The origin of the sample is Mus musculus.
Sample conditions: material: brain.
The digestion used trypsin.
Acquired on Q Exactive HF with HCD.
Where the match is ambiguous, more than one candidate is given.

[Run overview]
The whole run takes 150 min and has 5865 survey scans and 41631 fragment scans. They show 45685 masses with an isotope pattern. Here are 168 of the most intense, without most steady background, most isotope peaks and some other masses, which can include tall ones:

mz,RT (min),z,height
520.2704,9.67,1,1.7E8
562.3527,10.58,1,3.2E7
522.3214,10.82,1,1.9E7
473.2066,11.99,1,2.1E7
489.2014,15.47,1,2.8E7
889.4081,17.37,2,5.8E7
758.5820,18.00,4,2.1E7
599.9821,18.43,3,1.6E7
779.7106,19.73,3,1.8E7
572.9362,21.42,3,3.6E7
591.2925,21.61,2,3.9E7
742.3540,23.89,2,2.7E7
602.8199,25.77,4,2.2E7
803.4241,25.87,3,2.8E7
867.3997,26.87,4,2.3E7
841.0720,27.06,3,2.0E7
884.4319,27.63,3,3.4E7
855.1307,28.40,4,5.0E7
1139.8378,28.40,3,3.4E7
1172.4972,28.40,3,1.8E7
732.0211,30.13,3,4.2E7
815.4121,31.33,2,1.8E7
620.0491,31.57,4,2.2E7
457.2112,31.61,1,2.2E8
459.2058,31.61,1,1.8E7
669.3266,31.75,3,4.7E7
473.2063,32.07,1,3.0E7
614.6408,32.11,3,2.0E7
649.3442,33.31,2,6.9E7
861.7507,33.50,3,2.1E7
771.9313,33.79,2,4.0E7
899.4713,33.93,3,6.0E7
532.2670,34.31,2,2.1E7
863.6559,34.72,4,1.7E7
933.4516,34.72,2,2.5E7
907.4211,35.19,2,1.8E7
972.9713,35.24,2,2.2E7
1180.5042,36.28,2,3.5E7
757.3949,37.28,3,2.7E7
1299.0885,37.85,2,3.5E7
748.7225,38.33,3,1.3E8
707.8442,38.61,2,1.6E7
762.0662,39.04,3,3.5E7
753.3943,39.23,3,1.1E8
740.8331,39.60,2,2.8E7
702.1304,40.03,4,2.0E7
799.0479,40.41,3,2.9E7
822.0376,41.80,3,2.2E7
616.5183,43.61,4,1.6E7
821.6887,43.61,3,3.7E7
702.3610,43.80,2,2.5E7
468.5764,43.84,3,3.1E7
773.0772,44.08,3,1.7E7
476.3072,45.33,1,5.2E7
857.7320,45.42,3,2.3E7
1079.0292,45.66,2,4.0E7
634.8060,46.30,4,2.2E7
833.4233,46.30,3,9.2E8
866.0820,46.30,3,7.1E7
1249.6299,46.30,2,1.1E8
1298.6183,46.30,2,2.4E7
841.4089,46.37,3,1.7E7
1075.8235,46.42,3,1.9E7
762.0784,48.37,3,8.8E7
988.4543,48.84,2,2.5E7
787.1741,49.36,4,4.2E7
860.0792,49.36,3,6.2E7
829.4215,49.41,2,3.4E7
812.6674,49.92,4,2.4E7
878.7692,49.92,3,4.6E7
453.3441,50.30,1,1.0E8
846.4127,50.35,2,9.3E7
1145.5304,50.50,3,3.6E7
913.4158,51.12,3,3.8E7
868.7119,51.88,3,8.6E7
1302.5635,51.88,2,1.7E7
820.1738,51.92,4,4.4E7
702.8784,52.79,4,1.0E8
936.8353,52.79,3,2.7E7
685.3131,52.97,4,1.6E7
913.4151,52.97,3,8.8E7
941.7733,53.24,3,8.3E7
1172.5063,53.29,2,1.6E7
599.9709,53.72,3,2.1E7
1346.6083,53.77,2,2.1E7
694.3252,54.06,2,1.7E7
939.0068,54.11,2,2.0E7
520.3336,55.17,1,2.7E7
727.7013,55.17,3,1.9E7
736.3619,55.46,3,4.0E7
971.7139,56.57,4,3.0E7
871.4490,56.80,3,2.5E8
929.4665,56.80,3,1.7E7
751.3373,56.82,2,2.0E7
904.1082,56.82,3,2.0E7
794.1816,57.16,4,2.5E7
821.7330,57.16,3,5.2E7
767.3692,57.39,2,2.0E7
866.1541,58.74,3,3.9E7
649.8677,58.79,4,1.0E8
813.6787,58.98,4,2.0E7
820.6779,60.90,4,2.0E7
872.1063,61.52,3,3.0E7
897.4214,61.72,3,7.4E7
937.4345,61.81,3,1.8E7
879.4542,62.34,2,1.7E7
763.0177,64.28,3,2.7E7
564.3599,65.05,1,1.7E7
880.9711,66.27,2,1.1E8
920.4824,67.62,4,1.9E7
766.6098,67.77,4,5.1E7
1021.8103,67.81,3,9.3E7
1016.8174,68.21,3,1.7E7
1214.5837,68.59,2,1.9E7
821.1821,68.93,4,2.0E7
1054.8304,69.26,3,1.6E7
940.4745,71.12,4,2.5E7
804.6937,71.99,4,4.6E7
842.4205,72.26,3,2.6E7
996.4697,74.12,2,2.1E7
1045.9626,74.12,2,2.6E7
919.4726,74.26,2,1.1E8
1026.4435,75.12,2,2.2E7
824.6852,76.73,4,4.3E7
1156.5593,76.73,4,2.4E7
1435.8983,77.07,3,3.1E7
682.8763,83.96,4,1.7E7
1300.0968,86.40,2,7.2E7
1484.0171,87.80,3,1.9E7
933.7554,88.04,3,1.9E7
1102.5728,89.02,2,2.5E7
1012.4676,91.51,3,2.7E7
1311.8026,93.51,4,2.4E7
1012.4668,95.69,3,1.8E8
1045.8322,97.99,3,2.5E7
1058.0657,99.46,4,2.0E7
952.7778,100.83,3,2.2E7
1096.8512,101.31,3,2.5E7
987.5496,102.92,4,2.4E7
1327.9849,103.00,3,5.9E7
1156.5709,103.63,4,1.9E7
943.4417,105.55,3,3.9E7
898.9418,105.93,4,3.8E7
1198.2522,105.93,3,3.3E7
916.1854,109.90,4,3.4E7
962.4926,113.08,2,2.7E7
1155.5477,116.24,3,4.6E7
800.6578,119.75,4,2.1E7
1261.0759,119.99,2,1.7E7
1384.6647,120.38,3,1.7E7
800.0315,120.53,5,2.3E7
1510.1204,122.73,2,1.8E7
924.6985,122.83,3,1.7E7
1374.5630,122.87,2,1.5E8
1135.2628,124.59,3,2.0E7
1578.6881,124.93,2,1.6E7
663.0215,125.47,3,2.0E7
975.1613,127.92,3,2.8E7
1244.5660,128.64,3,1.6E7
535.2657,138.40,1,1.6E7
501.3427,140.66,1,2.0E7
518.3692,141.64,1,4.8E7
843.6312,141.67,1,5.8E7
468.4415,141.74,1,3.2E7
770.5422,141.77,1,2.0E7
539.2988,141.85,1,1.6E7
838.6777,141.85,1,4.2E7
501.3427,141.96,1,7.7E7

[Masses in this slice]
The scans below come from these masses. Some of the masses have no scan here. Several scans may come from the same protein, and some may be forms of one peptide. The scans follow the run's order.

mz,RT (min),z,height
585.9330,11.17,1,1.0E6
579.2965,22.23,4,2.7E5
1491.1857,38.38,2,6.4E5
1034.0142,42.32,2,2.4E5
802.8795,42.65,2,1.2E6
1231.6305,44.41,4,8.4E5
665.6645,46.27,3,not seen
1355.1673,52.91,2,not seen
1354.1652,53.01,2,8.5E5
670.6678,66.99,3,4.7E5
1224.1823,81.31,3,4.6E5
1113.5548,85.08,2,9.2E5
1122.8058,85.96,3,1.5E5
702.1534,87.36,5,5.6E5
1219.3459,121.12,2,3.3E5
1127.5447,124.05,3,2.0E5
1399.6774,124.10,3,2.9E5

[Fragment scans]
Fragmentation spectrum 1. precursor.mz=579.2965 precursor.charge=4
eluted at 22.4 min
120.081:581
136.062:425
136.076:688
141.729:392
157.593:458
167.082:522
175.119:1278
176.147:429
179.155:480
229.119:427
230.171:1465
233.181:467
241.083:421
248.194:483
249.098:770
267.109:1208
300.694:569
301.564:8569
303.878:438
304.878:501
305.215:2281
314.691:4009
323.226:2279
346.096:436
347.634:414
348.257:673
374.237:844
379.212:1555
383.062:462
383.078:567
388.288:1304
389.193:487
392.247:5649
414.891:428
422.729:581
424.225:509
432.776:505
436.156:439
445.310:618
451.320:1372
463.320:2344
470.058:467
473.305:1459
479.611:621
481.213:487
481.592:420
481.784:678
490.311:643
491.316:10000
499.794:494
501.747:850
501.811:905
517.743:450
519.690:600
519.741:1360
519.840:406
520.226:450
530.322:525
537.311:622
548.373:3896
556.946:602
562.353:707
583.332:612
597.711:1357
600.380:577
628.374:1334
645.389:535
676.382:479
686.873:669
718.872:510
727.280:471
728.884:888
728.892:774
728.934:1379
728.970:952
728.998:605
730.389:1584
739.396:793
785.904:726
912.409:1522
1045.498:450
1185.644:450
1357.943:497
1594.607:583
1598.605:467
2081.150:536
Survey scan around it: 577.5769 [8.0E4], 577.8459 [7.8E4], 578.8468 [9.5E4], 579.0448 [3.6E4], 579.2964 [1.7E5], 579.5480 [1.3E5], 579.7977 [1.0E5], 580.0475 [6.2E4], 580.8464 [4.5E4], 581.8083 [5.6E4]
Peptide: [+304.2071]-SVHESGQNHRYS[+79.9663]PK[+304.2071]
How sure: 99%
Source protein: Neurabin-1 (Ppp1r9a, H3BJD6)
Labelled peaks:
451.32: y1
548.37: y2
392.25: b1
491.32: b2
628.37: b3
314.69: b3++
379.21: b4++
422.73: b5++
718.87: b10++
537.31: y6-H3PO4++
686.87: y9-H3PO4++
730.39: y10-H3PO4++
473.31: b2-H2O
463.32: a2
600.38: a3
249.10: internal HE-H2O
267.11: internal HE
136.08: Y immonium
305.22: cleaved tag

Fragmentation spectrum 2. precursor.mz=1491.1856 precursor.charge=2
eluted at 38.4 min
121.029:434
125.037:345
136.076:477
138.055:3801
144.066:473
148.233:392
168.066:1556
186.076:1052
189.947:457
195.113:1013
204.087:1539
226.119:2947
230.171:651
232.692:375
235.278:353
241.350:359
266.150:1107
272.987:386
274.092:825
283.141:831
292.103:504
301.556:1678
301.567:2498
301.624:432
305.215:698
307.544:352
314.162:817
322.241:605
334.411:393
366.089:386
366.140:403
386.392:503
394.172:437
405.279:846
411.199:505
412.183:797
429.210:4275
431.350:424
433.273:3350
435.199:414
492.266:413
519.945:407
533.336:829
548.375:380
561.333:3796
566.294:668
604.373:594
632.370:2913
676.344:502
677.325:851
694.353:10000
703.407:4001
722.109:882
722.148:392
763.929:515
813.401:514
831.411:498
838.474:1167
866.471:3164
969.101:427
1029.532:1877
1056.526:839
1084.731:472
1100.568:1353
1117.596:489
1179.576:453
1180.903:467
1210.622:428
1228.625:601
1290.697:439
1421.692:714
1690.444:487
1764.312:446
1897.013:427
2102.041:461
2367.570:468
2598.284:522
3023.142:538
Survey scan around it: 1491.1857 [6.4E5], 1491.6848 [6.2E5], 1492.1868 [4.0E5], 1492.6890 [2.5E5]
Peptide: [+304.2071]-QQAAYYAQTS[+79.9663]PQGM[+15.9949]PQHPPAPQGQ
How sure: 60%
Close rivals: [+304.2071]-QQAAYYAQT[+79.9663]SPQGM[+15.9949]PQHPPAPQGQ - 40%
The site of the modification is ambiguous.
Source protein: Far upstream element-binding protein 1 (Fubp1, A0A0G2JGW9)
Labelled peaks for the first candidate:
429.21: y4
694.35: y7
831.41: y8
1056.53: y10
433.27: b1
561.33: b2
632.37: b3
703.41: b4
866.47: b5
1029.53: b6
1100.57: b7
1228.63: b8
411.20: y4-H2O
412.18: y4-NH3
677.33: y7-NH3
1421.69: y14-CH4SO
1210.62: b8-H2O
405.28: a1
533.34: a2
604.37: a3
838.47: a5
195.11: internal PP
226.12: internal PQ
266.15: internal PPA
283.14: internal PQG
136.08: Y immonium
305.22: cleaved tag

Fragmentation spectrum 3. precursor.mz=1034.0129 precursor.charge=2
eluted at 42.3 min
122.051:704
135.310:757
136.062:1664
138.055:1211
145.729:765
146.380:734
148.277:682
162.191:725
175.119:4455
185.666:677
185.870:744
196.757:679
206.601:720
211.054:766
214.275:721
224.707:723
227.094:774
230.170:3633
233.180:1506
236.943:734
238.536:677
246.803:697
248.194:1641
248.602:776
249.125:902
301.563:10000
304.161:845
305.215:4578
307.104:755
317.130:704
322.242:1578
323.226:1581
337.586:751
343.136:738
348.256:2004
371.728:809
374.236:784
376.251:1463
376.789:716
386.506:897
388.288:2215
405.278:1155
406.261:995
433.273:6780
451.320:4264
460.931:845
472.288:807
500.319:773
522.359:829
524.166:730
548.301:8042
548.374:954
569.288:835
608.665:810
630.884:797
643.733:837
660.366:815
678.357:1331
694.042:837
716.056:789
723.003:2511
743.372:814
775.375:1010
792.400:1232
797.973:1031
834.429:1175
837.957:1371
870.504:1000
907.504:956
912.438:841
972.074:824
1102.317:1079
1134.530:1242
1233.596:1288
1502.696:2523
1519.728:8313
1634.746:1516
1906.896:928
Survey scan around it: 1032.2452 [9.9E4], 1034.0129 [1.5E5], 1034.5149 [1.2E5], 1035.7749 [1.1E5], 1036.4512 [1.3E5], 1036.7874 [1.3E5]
Peptide: [+304.2071]-QN[+0.9840]GTQVNNNNNIFER
How sure: 99%
Source protein: Neurabin-1 (Ppp1r9a, H3BJD6)
Labelled peaks:
175.12: y1
304.16: y2
678.36: y5
792.40: y6
1134.53: y9
1233.60: y10
1519.73: y13
1634.75: y14
433.27: b1
548.30: b2
834.43: b5
775.38: y6-NH3
1502.70: y13-NH3
405.28: a1
343.14: internal NNN
305.22: cleaved tag

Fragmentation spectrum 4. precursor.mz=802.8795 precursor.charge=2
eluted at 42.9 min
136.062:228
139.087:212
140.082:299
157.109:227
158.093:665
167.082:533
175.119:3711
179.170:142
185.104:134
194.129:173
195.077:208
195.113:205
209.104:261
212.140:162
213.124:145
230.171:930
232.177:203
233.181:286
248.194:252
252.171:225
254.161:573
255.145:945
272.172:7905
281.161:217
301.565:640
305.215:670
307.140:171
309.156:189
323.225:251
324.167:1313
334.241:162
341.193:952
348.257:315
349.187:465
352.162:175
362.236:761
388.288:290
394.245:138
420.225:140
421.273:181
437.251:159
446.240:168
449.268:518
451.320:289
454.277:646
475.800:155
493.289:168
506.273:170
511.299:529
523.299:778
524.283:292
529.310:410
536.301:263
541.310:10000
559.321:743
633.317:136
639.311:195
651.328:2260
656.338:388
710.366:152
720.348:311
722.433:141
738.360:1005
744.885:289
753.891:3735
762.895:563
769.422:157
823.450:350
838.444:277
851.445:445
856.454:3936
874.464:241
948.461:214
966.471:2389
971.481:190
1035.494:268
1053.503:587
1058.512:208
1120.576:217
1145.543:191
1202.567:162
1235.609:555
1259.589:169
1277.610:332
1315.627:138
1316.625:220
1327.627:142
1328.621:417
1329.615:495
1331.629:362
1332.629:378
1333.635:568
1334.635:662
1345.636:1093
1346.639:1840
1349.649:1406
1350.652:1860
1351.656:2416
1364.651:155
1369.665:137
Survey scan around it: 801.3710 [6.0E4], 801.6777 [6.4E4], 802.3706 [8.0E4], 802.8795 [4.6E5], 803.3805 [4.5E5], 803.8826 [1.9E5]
Peptide: [+304.2071]-GSSDSLDSLS[+79.9663]PR
How sure: 99%
Source protein: Neurabin-1 (Ppp1r9a, H3BJD6)
Labelled peaks:
175.12: y1
272.17: y2
362.24: b1
449.27: b2
536.30: b3
651.33: b4
738.36: b5
851.45: b6
966.47: b7
1053.50: b8
157.11: y1-H2O
158.09: y1-NH3
254.16: y2-H2O
255.15: y2-NH3
341.19: y3-H3PO4
454.28: y4-H3PO4
541.31: y5-H3PO4
656.34: y6-H3PO4
769.42: y7-H3PO4
856.45: y8-H3PO4
971.48: y9-H3PO4
1058.51: y10-H3PO4
1145.54: y11-H3PO4
633.32: b4-H2O
720.35: b5-H2O
948.46: b7-H2O
1035.49: b8-H2O
1235.61: b10-H3PO4
334.24: a1
421.27: a2
710.37: a5
823.45: a6
753.89: precursor-H3PO4++
305.22: cleaved tag

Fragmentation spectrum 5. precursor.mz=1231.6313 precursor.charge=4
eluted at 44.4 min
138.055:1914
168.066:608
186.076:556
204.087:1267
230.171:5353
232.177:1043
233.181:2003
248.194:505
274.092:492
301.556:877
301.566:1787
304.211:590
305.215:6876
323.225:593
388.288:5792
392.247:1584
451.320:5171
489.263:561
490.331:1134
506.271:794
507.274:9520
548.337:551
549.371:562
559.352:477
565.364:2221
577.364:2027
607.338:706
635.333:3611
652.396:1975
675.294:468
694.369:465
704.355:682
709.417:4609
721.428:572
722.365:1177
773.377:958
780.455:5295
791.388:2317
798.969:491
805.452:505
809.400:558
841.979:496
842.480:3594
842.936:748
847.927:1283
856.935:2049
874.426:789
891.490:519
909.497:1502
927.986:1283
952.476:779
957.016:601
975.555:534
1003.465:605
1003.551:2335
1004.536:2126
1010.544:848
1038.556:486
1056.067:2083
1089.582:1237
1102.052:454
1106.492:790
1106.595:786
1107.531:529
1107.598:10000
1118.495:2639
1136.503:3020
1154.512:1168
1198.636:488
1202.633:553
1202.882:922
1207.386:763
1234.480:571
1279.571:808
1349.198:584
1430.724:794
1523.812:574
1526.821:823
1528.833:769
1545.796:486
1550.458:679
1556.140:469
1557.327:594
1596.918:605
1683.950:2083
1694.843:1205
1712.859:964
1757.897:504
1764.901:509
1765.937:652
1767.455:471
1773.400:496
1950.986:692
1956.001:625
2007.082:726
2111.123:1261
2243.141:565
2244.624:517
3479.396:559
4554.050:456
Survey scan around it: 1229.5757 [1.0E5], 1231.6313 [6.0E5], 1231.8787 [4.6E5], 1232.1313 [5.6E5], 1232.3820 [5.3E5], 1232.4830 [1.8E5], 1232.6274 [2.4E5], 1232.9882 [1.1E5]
Peptide: [+304.2071]-SDQSST[+79.9663]EDSGK[+304.2071]PTGGNSGK[+304.2071]PTGGDSGK[+304.2071]PTEAGSNK[+304.2071]
How sure: 85%
Close rivals: [+304.2071]-SDQSS[+79.9663]TEDSGK[+304.2071]PTGGNSGK[+304.2071]PTGGDSGK[+304.2071]PTEAGSNK[+304.2071] - 10%; [+304.2071]-SDQSSTEDS[+79.9663]GK[+304.2071]PTGGNSGK[+304.2071]PTGGDSGK[+304.2071]PTEAGSNK[+304.2071] - 5%
The site of the modification is ambiguous.
Source protein: Trans-Golgi network integral membrane protein 1 (Tgoln1, Q62313)
Labelled peaks for the first candidate:
451.32: y1
565.36: y2
652.40: y3
709.42: y4
780.46: y5
909.50: y6
1010.54: y7
1107.60: y8
1596.92: y10
798.97: y10++
1683.95: y11
842.48: y11++
957.02: y14++
2111.12: y16
1056.07: y16++
1557.33: y24++
1038.56: y24+++
392.25: b1
507.27: b2
635.33: b3
722.37: b4
809.40: b5
1234.48: b8
548.34: y2-NH3
891.49: y6-H2O
1089.58: y8-H2O
489.26: b2-H2O
704.36: b4-H2O
791.39: b5-H2O
1136.50: b8-H3PO4
1712.86: b11-H3PO4
856.94: b11-H3PO4++
607.34: a3
694.37: a4
490.33: internal GK[+304.2071]
559.35: internal SGK[+304.2071]-H2O
577.36: internal SGK[+304.2071]
305.22: cleaved tag

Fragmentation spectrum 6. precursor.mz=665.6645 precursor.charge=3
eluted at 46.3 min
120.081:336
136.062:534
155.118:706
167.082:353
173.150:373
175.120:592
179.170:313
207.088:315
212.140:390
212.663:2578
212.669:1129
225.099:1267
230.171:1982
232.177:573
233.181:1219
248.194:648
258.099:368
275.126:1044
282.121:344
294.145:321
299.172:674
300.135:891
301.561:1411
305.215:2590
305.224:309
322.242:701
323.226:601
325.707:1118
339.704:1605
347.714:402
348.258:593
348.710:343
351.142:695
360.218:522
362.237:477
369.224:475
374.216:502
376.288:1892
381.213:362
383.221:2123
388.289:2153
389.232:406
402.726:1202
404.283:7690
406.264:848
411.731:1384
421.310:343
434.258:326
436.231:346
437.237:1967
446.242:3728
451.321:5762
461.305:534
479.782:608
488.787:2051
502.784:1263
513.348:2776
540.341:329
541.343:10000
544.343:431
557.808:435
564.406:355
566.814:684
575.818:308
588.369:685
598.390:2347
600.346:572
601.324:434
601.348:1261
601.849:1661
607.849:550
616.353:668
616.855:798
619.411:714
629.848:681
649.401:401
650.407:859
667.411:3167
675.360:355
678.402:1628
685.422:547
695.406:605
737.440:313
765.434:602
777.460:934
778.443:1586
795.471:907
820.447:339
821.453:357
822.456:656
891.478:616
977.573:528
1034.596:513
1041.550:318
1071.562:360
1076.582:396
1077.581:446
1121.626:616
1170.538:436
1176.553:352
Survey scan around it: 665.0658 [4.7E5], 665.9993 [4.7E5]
Peptide: [+304.2071]-VHHSGS[+79.9663]IQS[+79.9663]FK[+304.2071]
How sure: 99%
Source protein: Anoctamin-3 (Ano3, A2AHL1)
Labelled peaks:
451.32: y1
598.39: y2
404.28: b1
541.34: b2
678.40: b3
339.70: b3++
765.43: b4
383.22: b4++
822.46: b5
411.73: b5++
667.41: y3-H3PO4
795.47: y4-H3PO4
374.22: b4-H2O++
402.73: b5-H2O++
891.48: b6-H3PO4
446.24: b6-H3PO4++
502.78: b7-H3PO4++
566.81: b8-H3PO4++
376.29: a1
513.35: a2
650.41: a3
737.44: a4
207.09: internal HS-H2O
225.10: internal HS
275.13: internal HH
282.12: internal HSG
120.08: F immonium
305.22: cleaved tag

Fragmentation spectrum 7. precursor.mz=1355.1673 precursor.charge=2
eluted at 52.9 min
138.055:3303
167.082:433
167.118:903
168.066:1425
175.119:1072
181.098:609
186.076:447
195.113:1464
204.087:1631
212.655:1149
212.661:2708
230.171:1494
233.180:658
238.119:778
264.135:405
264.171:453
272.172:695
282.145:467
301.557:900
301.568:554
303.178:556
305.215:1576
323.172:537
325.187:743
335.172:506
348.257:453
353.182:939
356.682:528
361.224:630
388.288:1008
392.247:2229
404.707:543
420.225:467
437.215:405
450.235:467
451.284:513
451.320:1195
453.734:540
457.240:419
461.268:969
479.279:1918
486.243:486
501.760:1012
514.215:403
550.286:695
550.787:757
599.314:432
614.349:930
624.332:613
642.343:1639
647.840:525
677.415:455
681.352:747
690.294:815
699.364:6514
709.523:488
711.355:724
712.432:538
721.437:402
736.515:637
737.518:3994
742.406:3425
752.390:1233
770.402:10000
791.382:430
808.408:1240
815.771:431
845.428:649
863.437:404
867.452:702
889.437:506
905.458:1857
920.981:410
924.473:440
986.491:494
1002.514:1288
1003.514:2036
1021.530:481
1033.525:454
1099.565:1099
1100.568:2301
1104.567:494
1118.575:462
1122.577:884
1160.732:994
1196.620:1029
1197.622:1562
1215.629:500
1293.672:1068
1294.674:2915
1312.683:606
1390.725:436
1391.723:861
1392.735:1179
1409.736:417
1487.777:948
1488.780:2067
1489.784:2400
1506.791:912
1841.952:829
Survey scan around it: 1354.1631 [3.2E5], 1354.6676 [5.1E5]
Peptide: [+304.2071]-SSYGAPPSAPPPPPPPPPQGGS[+79.9663]QR isolated at M+2
How sure: 99%
Source protein: Transmembrane protein 121B (Tmem121b, Q99MX7)
Labelled peaks:
175.12: y1
303.18: y2
392.25: b1
479.28: b2
642.34: b3
699.36: b4
770.40: b5
867.45: b6
1122.58: b9
486.24: y5-H3PO4
711.36: y7-H3PO4
808.41: y8-H3PO4
905.46: y9-H3PO4
1002.51: y10-H3PO4
1099.57: y11-H3PO4
1196.62: y12-H3PO4
1293.67: y13-H3PO4
1390.73: y14-H3PO4
1487.78: y15-H3PO4
461.27: b2-H2O
624.33: b3-H2O
681.35: b4-H2O
752.39: b5-H2O
1033.53: b8-H2O
1104.57: b9-H2O
451.28: a2
614.35: a3
742.41: a5
264.14: internal PPS-H2O
282.15: internal PPS
323.17: internal PPQ
353.18: internal APPS
420.23: internal PPPQ
437.22: internal PPQGG
450.24: internal PPSAP
305.22: cleaved tag
1003.51: y10-H3PO4 isotope
1100.57: y11-H3PO4 isotope
1197.62: y12-H3PO4 isotope
1294.67: y13-H3PO4 isotope
1391.72: y14-H3PO4 isotope
1392.74: y14-H3PO4 2nd isotope
1488.78: y15-H3PO4 isotope
1489.78: y15-H3PO4 2nd isotope

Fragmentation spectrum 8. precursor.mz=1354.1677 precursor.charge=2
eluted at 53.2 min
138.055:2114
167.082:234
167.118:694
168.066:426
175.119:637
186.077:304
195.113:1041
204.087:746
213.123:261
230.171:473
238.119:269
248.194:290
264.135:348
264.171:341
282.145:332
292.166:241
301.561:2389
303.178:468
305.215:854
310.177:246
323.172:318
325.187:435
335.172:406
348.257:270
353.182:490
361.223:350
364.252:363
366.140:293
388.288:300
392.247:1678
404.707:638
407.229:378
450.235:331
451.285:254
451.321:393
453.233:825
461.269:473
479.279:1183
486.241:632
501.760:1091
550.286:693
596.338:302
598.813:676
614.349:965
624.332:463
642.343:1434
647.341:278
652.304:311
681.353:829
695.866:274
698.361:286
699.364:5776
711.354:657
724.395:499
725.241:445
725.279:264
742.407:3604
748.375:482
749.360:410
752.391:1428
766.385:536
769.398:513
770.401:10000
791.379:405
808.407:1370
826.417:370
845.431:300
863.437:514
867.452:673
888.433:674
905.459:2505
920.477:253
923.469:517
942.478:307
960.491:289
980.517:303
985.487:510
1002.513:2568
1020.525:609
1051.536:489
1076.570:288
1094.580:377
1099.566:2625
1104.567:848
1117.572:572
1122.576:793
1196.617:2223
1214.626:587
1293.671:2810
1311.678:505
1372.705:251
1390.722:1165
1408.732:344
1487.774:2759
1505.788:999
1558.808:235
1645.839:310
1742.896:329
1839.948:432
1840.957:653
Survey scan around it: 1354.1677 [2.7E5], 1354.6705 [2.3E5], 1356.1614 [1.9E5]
Peptide: [+304.2071]-SSYGAPPSAPPPPPPPPPQGGS[+79.9663]QR
How sure: 99%
Source protein: Transmembrane protein 121B (Tmem121b, Q99MX7)
Labelled peaks:
175.12: y1
303.18: y2
392.25: b1
479.28: b2
642.34: b3
699.36: b4
770.40: b5
867.45: b6
1051.54: b8
1122.58: b9
486.24: y5-H3PO4
711.35: y7-H3PO4
808.41: y8-H3PO4
905.46: y9-H3PO4
1002.51: y10-H3PO4
1099.57: y11-H3PO4
1196.62: y12-H3PO4
598.81: y12-H3PO4++
1293.67: y13-H3PO4
647.34: y13-H3PO4++
1390.72: y14-H3PO4
695.87: y14-H3PO4++
1487.77: y15-H3PO4
1558.81: y16-H3PO4
1645.84: y17-H3PO4
1742.90: y18-H3PO4
1839.95: y19-H3PO4
920.48: y19-H3PO4++
461.27: b2-H2O
624.33: b3-H2O
681.35: b4-H2O
752.39: b5-H2O
1104.57: b9-H2O
364.25: a1
451.29: a2
614.35: a3
742.41: a5
1094.58: a9
167.12: internal PP-CO
195.11: internal PP
264.14: internal PPS-H2O
282.15: internal PPS
292.17: internal PPP
323.17: internal PPQ
353.18: internal APPS
450.24: internal PPSAP
305.22: cleaved tag
1840.96: y19-H3PO4 isotope

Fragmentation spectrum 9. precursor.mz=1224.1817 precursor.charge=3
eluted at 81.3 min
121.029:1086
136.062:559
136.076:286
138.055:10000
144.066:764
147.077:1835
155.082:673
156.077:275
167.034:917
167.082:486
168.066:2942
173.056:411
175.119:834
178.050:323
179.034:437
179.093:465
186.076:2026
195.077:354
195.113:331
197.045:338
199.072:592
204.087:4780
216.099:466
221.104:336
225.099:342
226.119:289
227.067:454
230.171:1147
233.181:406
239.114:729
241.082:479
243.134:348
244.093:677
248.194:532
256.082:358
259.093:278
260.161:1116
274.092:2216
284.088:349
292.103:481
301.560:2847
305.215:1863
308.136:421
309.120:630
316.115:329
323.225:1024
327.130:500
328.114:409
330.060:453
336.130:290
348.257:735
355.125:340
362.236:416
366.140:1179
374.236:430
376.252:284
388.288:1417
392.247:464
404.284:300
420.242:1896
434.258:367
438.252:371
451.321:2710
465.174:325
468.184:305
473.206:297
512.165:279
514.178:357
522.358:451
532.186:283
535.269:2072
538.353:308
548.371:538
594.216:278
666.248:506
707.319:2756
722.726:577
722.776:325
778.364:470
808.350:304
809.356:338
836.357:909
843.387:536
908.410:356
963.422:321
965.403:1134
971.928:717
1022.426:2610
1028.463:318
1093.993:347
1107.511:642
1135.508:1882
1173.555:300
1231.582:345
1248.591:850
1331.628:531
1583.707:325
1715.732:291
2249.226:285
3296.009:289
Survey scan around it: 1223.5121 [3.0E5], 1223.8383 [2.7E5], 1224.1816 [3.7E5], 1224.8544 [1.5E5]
Peptide: [+304.2071]-DDGDEEGLLTHS[+79.9663]EEELEHSQDTDAEDGALQ isolated at M+2
How sure: 45%
Close rivals: [+304.2071]-DDGDEEGLLT[+79.9663]HSEEELEHSQDTDAEDGALQ isolated at M+2 - 45%
The site of the modification is ambiguous.
Source protein: RNA-binding protein Raly (Raly, Q64012)
Labelled peaks for the first candidate:
147.08: y1
260.16: y2
420.24: b1
535.27: b2
707.32: b4
836.36: b5
965.40: b6
1022.43: b7
1135.51: b8
1248.59: b9
243.13: y2-NH3
1331.63: b10-H2O
778.36: b12-H3PO4++
971.93: b15-H3PO4++
1028.46: b16-H3PO4++
392.25: a1
1107.51: a8
244.09: internal DGA
316.12: internal EEG
468.18: internal HSQD
305.22: cleaved tag

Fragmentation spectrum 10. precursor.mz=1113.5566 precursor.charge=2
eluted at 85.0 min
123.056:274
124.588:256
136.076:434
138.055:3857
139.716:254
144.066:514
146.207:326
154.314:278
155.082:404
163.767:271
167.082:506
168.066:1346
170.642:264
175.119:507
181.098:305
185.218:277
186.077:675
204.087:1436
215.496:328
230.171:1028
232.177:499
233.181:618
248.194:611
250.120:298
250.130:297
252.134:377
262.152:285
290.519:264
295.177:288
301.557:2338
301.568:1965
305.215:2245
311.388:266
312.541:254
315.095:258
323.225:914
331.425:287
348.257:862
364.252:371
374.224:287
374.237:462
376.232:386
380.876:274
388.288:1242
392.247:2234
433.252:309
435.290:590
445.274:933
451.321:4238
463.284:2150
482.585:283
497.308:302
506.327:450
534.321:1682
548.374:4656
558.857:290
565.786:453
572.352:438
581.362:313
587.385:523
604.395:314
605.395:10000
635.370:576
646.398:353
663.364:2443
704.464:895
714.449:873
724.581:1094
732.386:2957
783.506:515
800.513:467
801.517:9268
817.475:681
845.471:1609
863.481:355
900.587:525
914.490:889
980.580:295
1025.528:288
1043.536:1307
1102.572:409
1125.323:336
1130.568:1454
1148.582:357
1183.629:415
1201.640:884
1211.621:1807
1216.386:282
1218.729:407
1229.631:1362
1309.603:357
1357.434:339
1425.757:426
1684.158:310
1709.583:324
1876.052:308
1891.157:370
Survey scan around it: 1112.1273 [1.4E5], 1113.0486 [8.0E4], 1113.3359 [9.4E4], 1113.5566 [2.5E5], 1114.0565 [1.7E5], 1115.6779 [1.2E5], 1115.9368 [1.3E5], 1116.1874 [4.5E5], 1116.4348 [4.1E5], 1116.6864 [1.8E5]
Peptide: [+304.2071]-SAAESIS[+79.9663]ES[+79.9663]VPVGPK[+304.2071]
How sure: 50%
Close rivals: [+304.2071]-SAAES[+79.9663]ISES[+79.9663]VPVGPK[+304.2071] - 25%; [+304.2071]-SAAES[+79.9663]IS[+79.9663]ESVPVGPK[+304.2071] - 20%
The site of the modification is ambiguous.
Source protein: Ubiquitin carboxyl-terminal hydrolase 5 (Usp5, P56399)
Labelled peaks for the first candidate:
451.32: y1
548.37: y2
605.40: y3
704.46: y4
801.52: y5
900.59: y6
392.25: b1
463.28: b2
534.32: b3
663.36: b4
863.48: b6
587.39: y3-H2O
445.27: b2-H2O
732.39: b5-H2O
845.47: b6-H2O
364.25: a1
435.29: a2
506.33: a3
635.37: a4
155.08: internal GP
305.22: cleaved tag

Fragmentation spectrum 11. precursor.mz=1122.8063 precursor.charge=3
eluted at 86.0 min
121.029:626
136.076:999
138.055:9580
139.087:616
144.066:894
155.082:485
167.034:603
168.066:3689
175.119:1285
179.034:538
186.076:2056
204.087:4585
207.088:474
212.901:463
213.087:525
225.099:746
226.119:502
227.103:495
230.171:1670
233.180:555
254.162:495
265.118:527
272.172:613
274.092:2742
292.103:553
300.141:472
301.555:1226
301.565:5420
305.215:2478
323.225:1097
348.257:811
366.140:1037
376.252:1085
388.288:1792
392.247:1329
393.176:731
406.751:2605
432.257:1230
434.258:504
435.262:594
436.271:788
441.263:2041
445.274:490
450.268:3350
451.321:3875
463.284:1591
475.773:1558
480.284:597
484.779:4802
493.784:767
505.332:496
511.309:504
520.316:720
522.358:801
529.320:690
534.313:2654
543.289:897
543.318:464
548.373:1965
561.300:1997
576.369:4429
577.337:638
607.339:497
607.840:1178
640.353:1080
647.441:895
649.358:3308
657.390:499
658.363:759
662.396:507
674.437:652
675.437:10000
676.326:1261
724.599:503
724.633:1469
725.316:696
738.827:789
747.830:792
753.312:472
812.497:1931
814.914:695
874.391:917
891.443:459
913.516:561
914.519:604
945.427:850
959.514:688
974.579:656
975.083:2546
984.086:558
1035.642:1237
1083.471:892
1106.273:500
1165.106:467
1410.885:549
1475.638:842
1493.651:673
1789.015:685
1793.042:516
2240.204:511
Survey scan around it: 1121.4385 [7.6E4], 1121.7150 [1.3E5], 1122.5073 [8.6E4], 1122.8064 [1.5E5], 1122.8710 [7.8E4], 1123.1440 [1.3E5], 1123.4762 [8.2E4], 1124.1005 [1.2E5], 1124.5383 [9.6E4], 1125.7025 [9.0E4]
Peptide: [+304.2071]-SALVHSSVETYT[+79.9663]PPDT[+79.9663]SSAS[+79.9663]EDEGSLR
How sure: 25%
Close rivals: [+304.2071]-SALVHSSVETY[+79.9663]T[+79.9663]PPDTSSAS[+79.9663]EDEGSLR - 20%; [+304.2071]-SALVHSSVETY[+79.9663]TPPDT[+79.9663]SSAS[+79.9663]EDEGSLR - 20%; anything else - 35%
The site of the modification is ambiguous.
Source protein: Disco-interacting protein 2 homolog A (Dip2a, Q8BWT5), if the peptide is right
Labelled peaks for the first candidate:
175.12: y1
432.26: y4
561.30: y5
676.33: y6
392.25: b1
463.28: b2
576.37: b3
675.44: b4
812.50: b5
406.75: b5++
450.27: b6++
493.78: b7++
543.32: b8++
607.84: b9++
658.36: b10++
543.29: y5-H2O
874.39: y8-H3PO4
945.43: y9-H3PO4
445.27: b2-H2O
441.26: b6-H2O++
484.78: b7-H2O++
534.31: b8-H2O++
649.36: b10-H2O++
548.37: a3
647.44: a4
136.08: Y immonium
305.22: cleaved tag

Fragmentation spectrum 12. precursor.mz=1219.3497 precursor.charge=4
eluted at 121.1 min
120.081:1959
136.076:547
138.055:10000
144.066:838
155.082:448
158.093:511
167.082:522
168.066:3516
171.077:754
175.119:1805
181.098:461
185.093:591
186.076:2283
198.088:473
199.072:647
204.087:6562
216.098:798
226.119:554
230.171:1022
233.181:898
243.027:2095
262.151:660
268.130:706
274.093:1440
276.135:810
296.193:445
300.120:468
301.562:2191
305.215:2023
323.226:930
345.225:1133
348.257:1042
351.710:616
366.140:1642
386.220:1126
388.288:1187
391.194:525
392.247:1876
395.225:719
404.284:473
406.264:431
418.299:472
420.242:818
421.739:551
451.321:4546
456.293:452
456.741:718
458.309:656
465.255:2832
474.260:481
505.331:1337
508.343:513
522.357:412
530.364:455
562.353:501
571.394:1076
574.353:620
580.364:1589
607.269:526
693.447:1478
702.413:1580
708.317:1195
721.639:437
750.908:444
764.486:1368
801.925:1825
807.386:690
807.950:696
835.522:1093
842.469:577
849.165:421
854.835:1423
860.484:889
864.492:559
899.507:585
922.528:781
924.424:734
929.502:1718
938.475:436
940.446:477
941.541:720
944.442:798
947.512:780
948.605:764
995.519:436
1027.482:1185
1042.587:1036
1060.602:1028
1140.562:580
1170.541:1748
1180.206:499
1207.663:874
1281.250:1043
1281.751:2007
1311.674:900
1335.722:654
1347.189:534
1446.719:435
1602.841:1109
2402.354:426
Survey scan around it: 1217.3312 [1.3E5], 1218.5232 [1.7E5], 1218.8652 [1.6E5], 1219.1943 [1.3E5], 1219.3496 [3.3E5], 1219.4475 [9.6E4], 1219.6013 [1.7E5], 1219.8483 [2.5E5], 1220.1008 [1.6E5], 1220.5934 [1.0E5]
Peptide: [+304.2071]-SLS[+79.9663]QSASLFQSTESESQAPTSVTFLSADK[+304.2071]PEHVTSEESR isolated at M+1
How sure: 95%
Source protein: Anoctamin-3 (Ano3, A2AHL1)
Labelled peaks:
175.12: y1
262.15: y2
391.19: y3
607.27: y5
708.32: y6
807.39: y7
944.44: y8
1170.54: y10
1602.84: y11
801.93: y11++
938.48: y14++
392.25: b1
505.33: b2
158.09: y1-NH3
574.35: b3-H3PO4
702.41: b4-H3PO4
860.48: b6-H3PO4
940.45: b6-H2O
947.51: b7-H3PO4
1027.48: b7-H2O
1060.60: b8-H3PO4
1140.56: b8-H2O
1207.66: b9-H3PO4
1335.72: b10-H3PO4
120.08: F immonium
305.22: cleaved tag

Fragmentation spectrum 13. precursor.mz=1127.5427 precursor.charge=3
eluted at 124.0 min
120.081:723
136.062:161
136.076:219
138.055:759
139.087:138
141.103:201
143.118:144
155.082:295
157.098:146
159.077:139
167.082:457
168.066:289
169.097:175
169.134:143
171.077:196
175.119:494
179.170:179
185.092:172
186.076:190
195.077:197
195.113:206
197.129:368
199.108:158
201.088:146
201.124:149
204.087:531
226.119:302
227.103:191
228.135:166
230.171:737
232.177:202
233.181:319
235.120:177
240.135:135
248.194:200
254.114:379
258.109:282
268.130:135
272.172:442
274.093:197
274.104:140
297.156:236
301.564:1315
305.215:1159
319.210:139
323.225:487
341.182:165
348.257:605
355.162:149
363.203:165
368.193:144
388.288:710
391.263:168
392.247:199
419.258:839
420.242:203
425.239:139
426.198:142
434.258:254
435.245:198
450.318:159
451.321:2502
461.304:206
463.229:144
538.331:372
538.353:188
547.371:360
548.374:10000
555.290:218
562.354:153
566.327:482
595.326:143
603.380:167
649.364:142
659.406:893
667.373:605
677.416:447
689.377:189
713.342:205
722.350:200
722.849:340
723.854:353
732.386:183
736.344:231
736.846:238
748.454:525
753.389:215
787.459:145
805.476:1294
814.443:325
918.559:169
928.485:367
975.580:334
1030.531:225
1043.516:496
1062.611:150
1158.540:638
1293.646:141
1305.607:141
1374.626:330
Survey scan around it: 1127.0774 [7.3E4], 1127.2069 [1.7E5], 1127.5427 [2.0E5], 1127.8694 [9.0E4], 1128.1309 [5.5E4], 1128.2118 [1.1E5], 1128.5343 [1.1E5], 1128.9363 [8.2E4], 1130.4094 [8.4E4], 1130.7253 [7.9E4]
Peptide: [+304.2071]-NFTFNDDFS[+79.9663]PSSTSSADLSGLGAEPK[+304.2071] isolated at M+1
How sure: 80%
Close rivals: anything else - 20%
Source protein: Neurabin-1 (Ppp1r9a, H3BJD6), if the peptide is right
Labelled peaks:
451.32: y1
548.37: y2
677.42: y3
748.45: y4
805.48: y5
918.56: y6
975.58: y7
1062.61: y8
419.26: b1
566.33: b2
667.37: b3
814.44: b4
928.49: b5
1043.52: b6
1158.54: b7
1305.61: b8
659.41: y3-H2O
787.46: y5-H2O
649.36: b3-H2O
1374.63: b9-H3PO4
391.26: a1
538.33: a2
157.10: internal PS-CO
159.08: internal SA
167.08: internal PS-H2O
185.09: internal PS
199.11: internal EP-CO
201.09: internal AE
201.12: internal LS
227.10: internal EP
228.14: internal GLG
258.11: internal GAE
274.10: internal SAD
355.16: internal GAEP
120.08: F immonium
305.22: cleaved tag

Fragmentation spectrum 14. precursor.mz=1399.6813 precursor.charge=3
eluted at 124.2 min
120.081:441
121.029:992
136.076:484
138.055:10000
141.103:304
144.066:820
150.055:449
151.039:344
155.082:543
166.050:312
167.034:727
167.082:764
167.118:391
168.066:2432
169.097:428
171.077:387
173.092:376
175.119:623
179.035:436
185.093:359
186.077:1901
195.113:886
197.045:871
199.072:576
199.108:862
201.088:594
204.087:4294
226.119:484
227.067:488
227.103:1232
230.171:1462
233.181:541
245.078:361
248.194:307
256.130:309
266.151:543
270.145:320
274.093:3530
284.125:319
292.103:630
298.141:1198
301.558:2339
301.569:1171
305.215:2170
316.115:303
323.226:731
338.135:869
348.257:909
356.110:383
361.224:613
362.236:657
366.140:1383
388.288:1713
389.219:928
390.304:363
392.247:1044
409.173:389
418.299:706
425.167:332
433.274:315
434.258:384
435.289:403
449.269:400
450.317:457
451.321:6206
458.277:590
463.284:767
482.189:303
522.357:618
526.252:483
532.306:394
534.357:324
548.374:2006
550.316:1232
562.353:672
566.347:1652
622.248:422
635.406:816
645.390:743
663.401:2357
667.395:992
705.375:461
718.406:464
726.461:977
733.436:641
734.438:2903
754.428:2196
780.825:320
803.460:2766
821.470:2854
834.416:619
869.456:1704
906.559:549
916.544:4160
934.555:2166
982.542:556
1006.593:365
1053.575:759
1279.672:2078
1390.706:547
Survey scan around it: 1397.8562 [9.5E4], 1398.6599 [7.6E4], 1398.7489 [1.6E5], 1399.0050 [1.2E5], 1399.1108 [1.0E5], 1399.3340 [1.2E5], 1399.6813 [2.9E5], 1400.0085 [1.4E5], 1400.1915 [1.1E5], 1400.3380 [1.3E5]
Peptide: [+304.2071]-GTSLASLPS[+79.9663]EESQLSTEAEDVTTAQPEALDSTDK[+304.2071] isolated at M+1
How sure: 20%
Close rivals: [+304.2071]-GTSLASLPSEES[+79.9663]QLSTEAEDVTTAQPEALDSTDK[+304.2071] isolated at M+1 - 20%; [+304.2071]-GTSLASLPSEESQLS[+79.9663]TEAEDVTTAQPEALDSTDK[+304.2071] isolated at M+1 - 15%; [+304.2071]-GTSLASLPSEESQLSTEAEDVT[+79.9663]TAQPEALDSTDK[+304.2071] isolated at M+1 - 15%; anything else - 30%
The site of the modification is ambiguous.
Source protein: Neurabin-1 (Ppp1r9a, H3BJD6), if the peptide is right
Labelled peaks for the first candidate:
451.32: y1
566.35: y2
667.40: y3
754.43: y4
869.46: y5
982.54: y6
1053.58: y7
1279.67: y9
362.24: b1
463.28: b2
550.32: b3
663.40: b4
734.44: b5
821.47: b6
934.56: b7
1390.71: y10-NH3
532.31: b3-H2O
645.39: b4-H2O
803.46: b6-H2O
916.54: b7-H2O
435.29: a2
635.41: a4
906.56: a7
298.14: internal PEA
316.12: internal AED
526.25: internal PEALD
305.22: cleaved tag

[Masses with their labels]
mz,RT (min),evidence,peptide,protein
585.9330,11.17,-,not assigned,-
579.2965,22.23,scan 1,[+304.2071]-SVHESGQNHRYS[+79.9663]PK[+304.2071],Ppp1r9a
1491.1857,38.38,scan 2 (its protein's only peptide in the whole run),[+304.2071]-QQAAYYAQTS[+79.9663]PQGM[+15.9949]PQHPPAPQGQ (site uncertain),Fubp1 (rests on one peptide)
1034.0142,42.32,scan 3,[+304.2071]-QN[+0.9840]GTQVNNNNNIFER,Ppp1r9a
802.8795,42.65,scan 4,[+304.2071]-GSSDSLDSLS[+79.9663]PR,Ppp1r9a
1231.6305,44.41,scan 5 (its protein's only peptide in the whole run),[+304.2071]-SDQSST[+79.9663]EDSGK[+304.2071]PTGGNSGK[+304.2071]PTGGDSGK[+304.2071]PTEAGSNK[+304.2071] (site uncertain),Tgoln1 (rests on one peptide)
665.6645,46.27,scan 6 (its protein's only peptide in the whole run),[+304.2071]-VHHSGS[+79.9663]IQS[+79.9663]FK[+304.2071],Ano3 (rests on one peptide)
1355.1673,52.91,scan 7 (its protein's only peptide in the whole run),[+304.2071]-SSYGAPPSAPPPPPPPPPQGGS[+79.9663]QR isolated at M+2,Tmem121b (rests on one peptide)
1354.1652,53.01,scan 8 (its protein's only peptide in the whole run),[+304.2071]-SSYGAPPSAPPPPPPPPPQGGS[+79.9663]QR,Tmem121b (rests on one peptide)
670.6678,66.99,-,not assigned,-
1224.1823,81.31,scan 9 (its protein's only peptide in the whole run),[+304.2071]-DDGDEEGLLTHS[+79.9663]EEELEHSQDTDAEDGALQ isolated at M+2 (site uncertain),Raly (rests on one peptide)
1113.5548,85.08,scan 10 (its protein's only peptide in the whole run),[+304.2071]-SAAESIS[+79.9663]ES[+79.9663]VPVGPK[+304.2071] (site uncertain),Usp5 (rests on one peptide)
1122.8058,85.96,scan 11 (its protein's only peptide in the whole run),[+304.2071]-SALVHSSVETYT[+79.9663]PPDT[+79.9663]SSAS[+79.9663]EDEGSLR (only a guess),"Dip2a, if the peptide is right (rests on one peptide)"
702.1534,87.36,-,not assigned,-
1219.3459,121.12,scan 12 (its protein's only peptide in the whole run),[+304.2071]-SLS[+79.9663]QSASLFQSTESESQAPTSVTFLSADK[+304.2071]PEHVTSEESR isolated at M+1,Ano3 (rests on one peptide)
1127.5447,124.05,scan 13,[+304.2071]-NFTFNDDFS[+79.9663]PSSTSSADLSGLGAEPK[+304.2071] isolated at M+1 (uncertain),"Ppp1r9a, if the peptide is right"
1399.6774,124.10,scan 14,[+304.2071]-GTSLASLPS[+79.9663]EESQLSTEAEDVTTAQPEALDSTDK[+304.2071] isolated at M+1 (only a guess),"Ppp1r9a, if the peptide is right"

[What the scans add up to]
- Scans 1, 3 and 4: 3 peptides of Neurabin-1 (Ppp1r9a, H3BJD6). These scans cover residues 149-162, 183-194 and 824-838 of its 1292 residues. Scans 13 and 14 may belong here too.
- Scans 6 and 12: 2 peptides of Anoctamin-3 (Ano3, A2AHL1). These scans cover residues 2-12 and 49-87 of its 981 residues.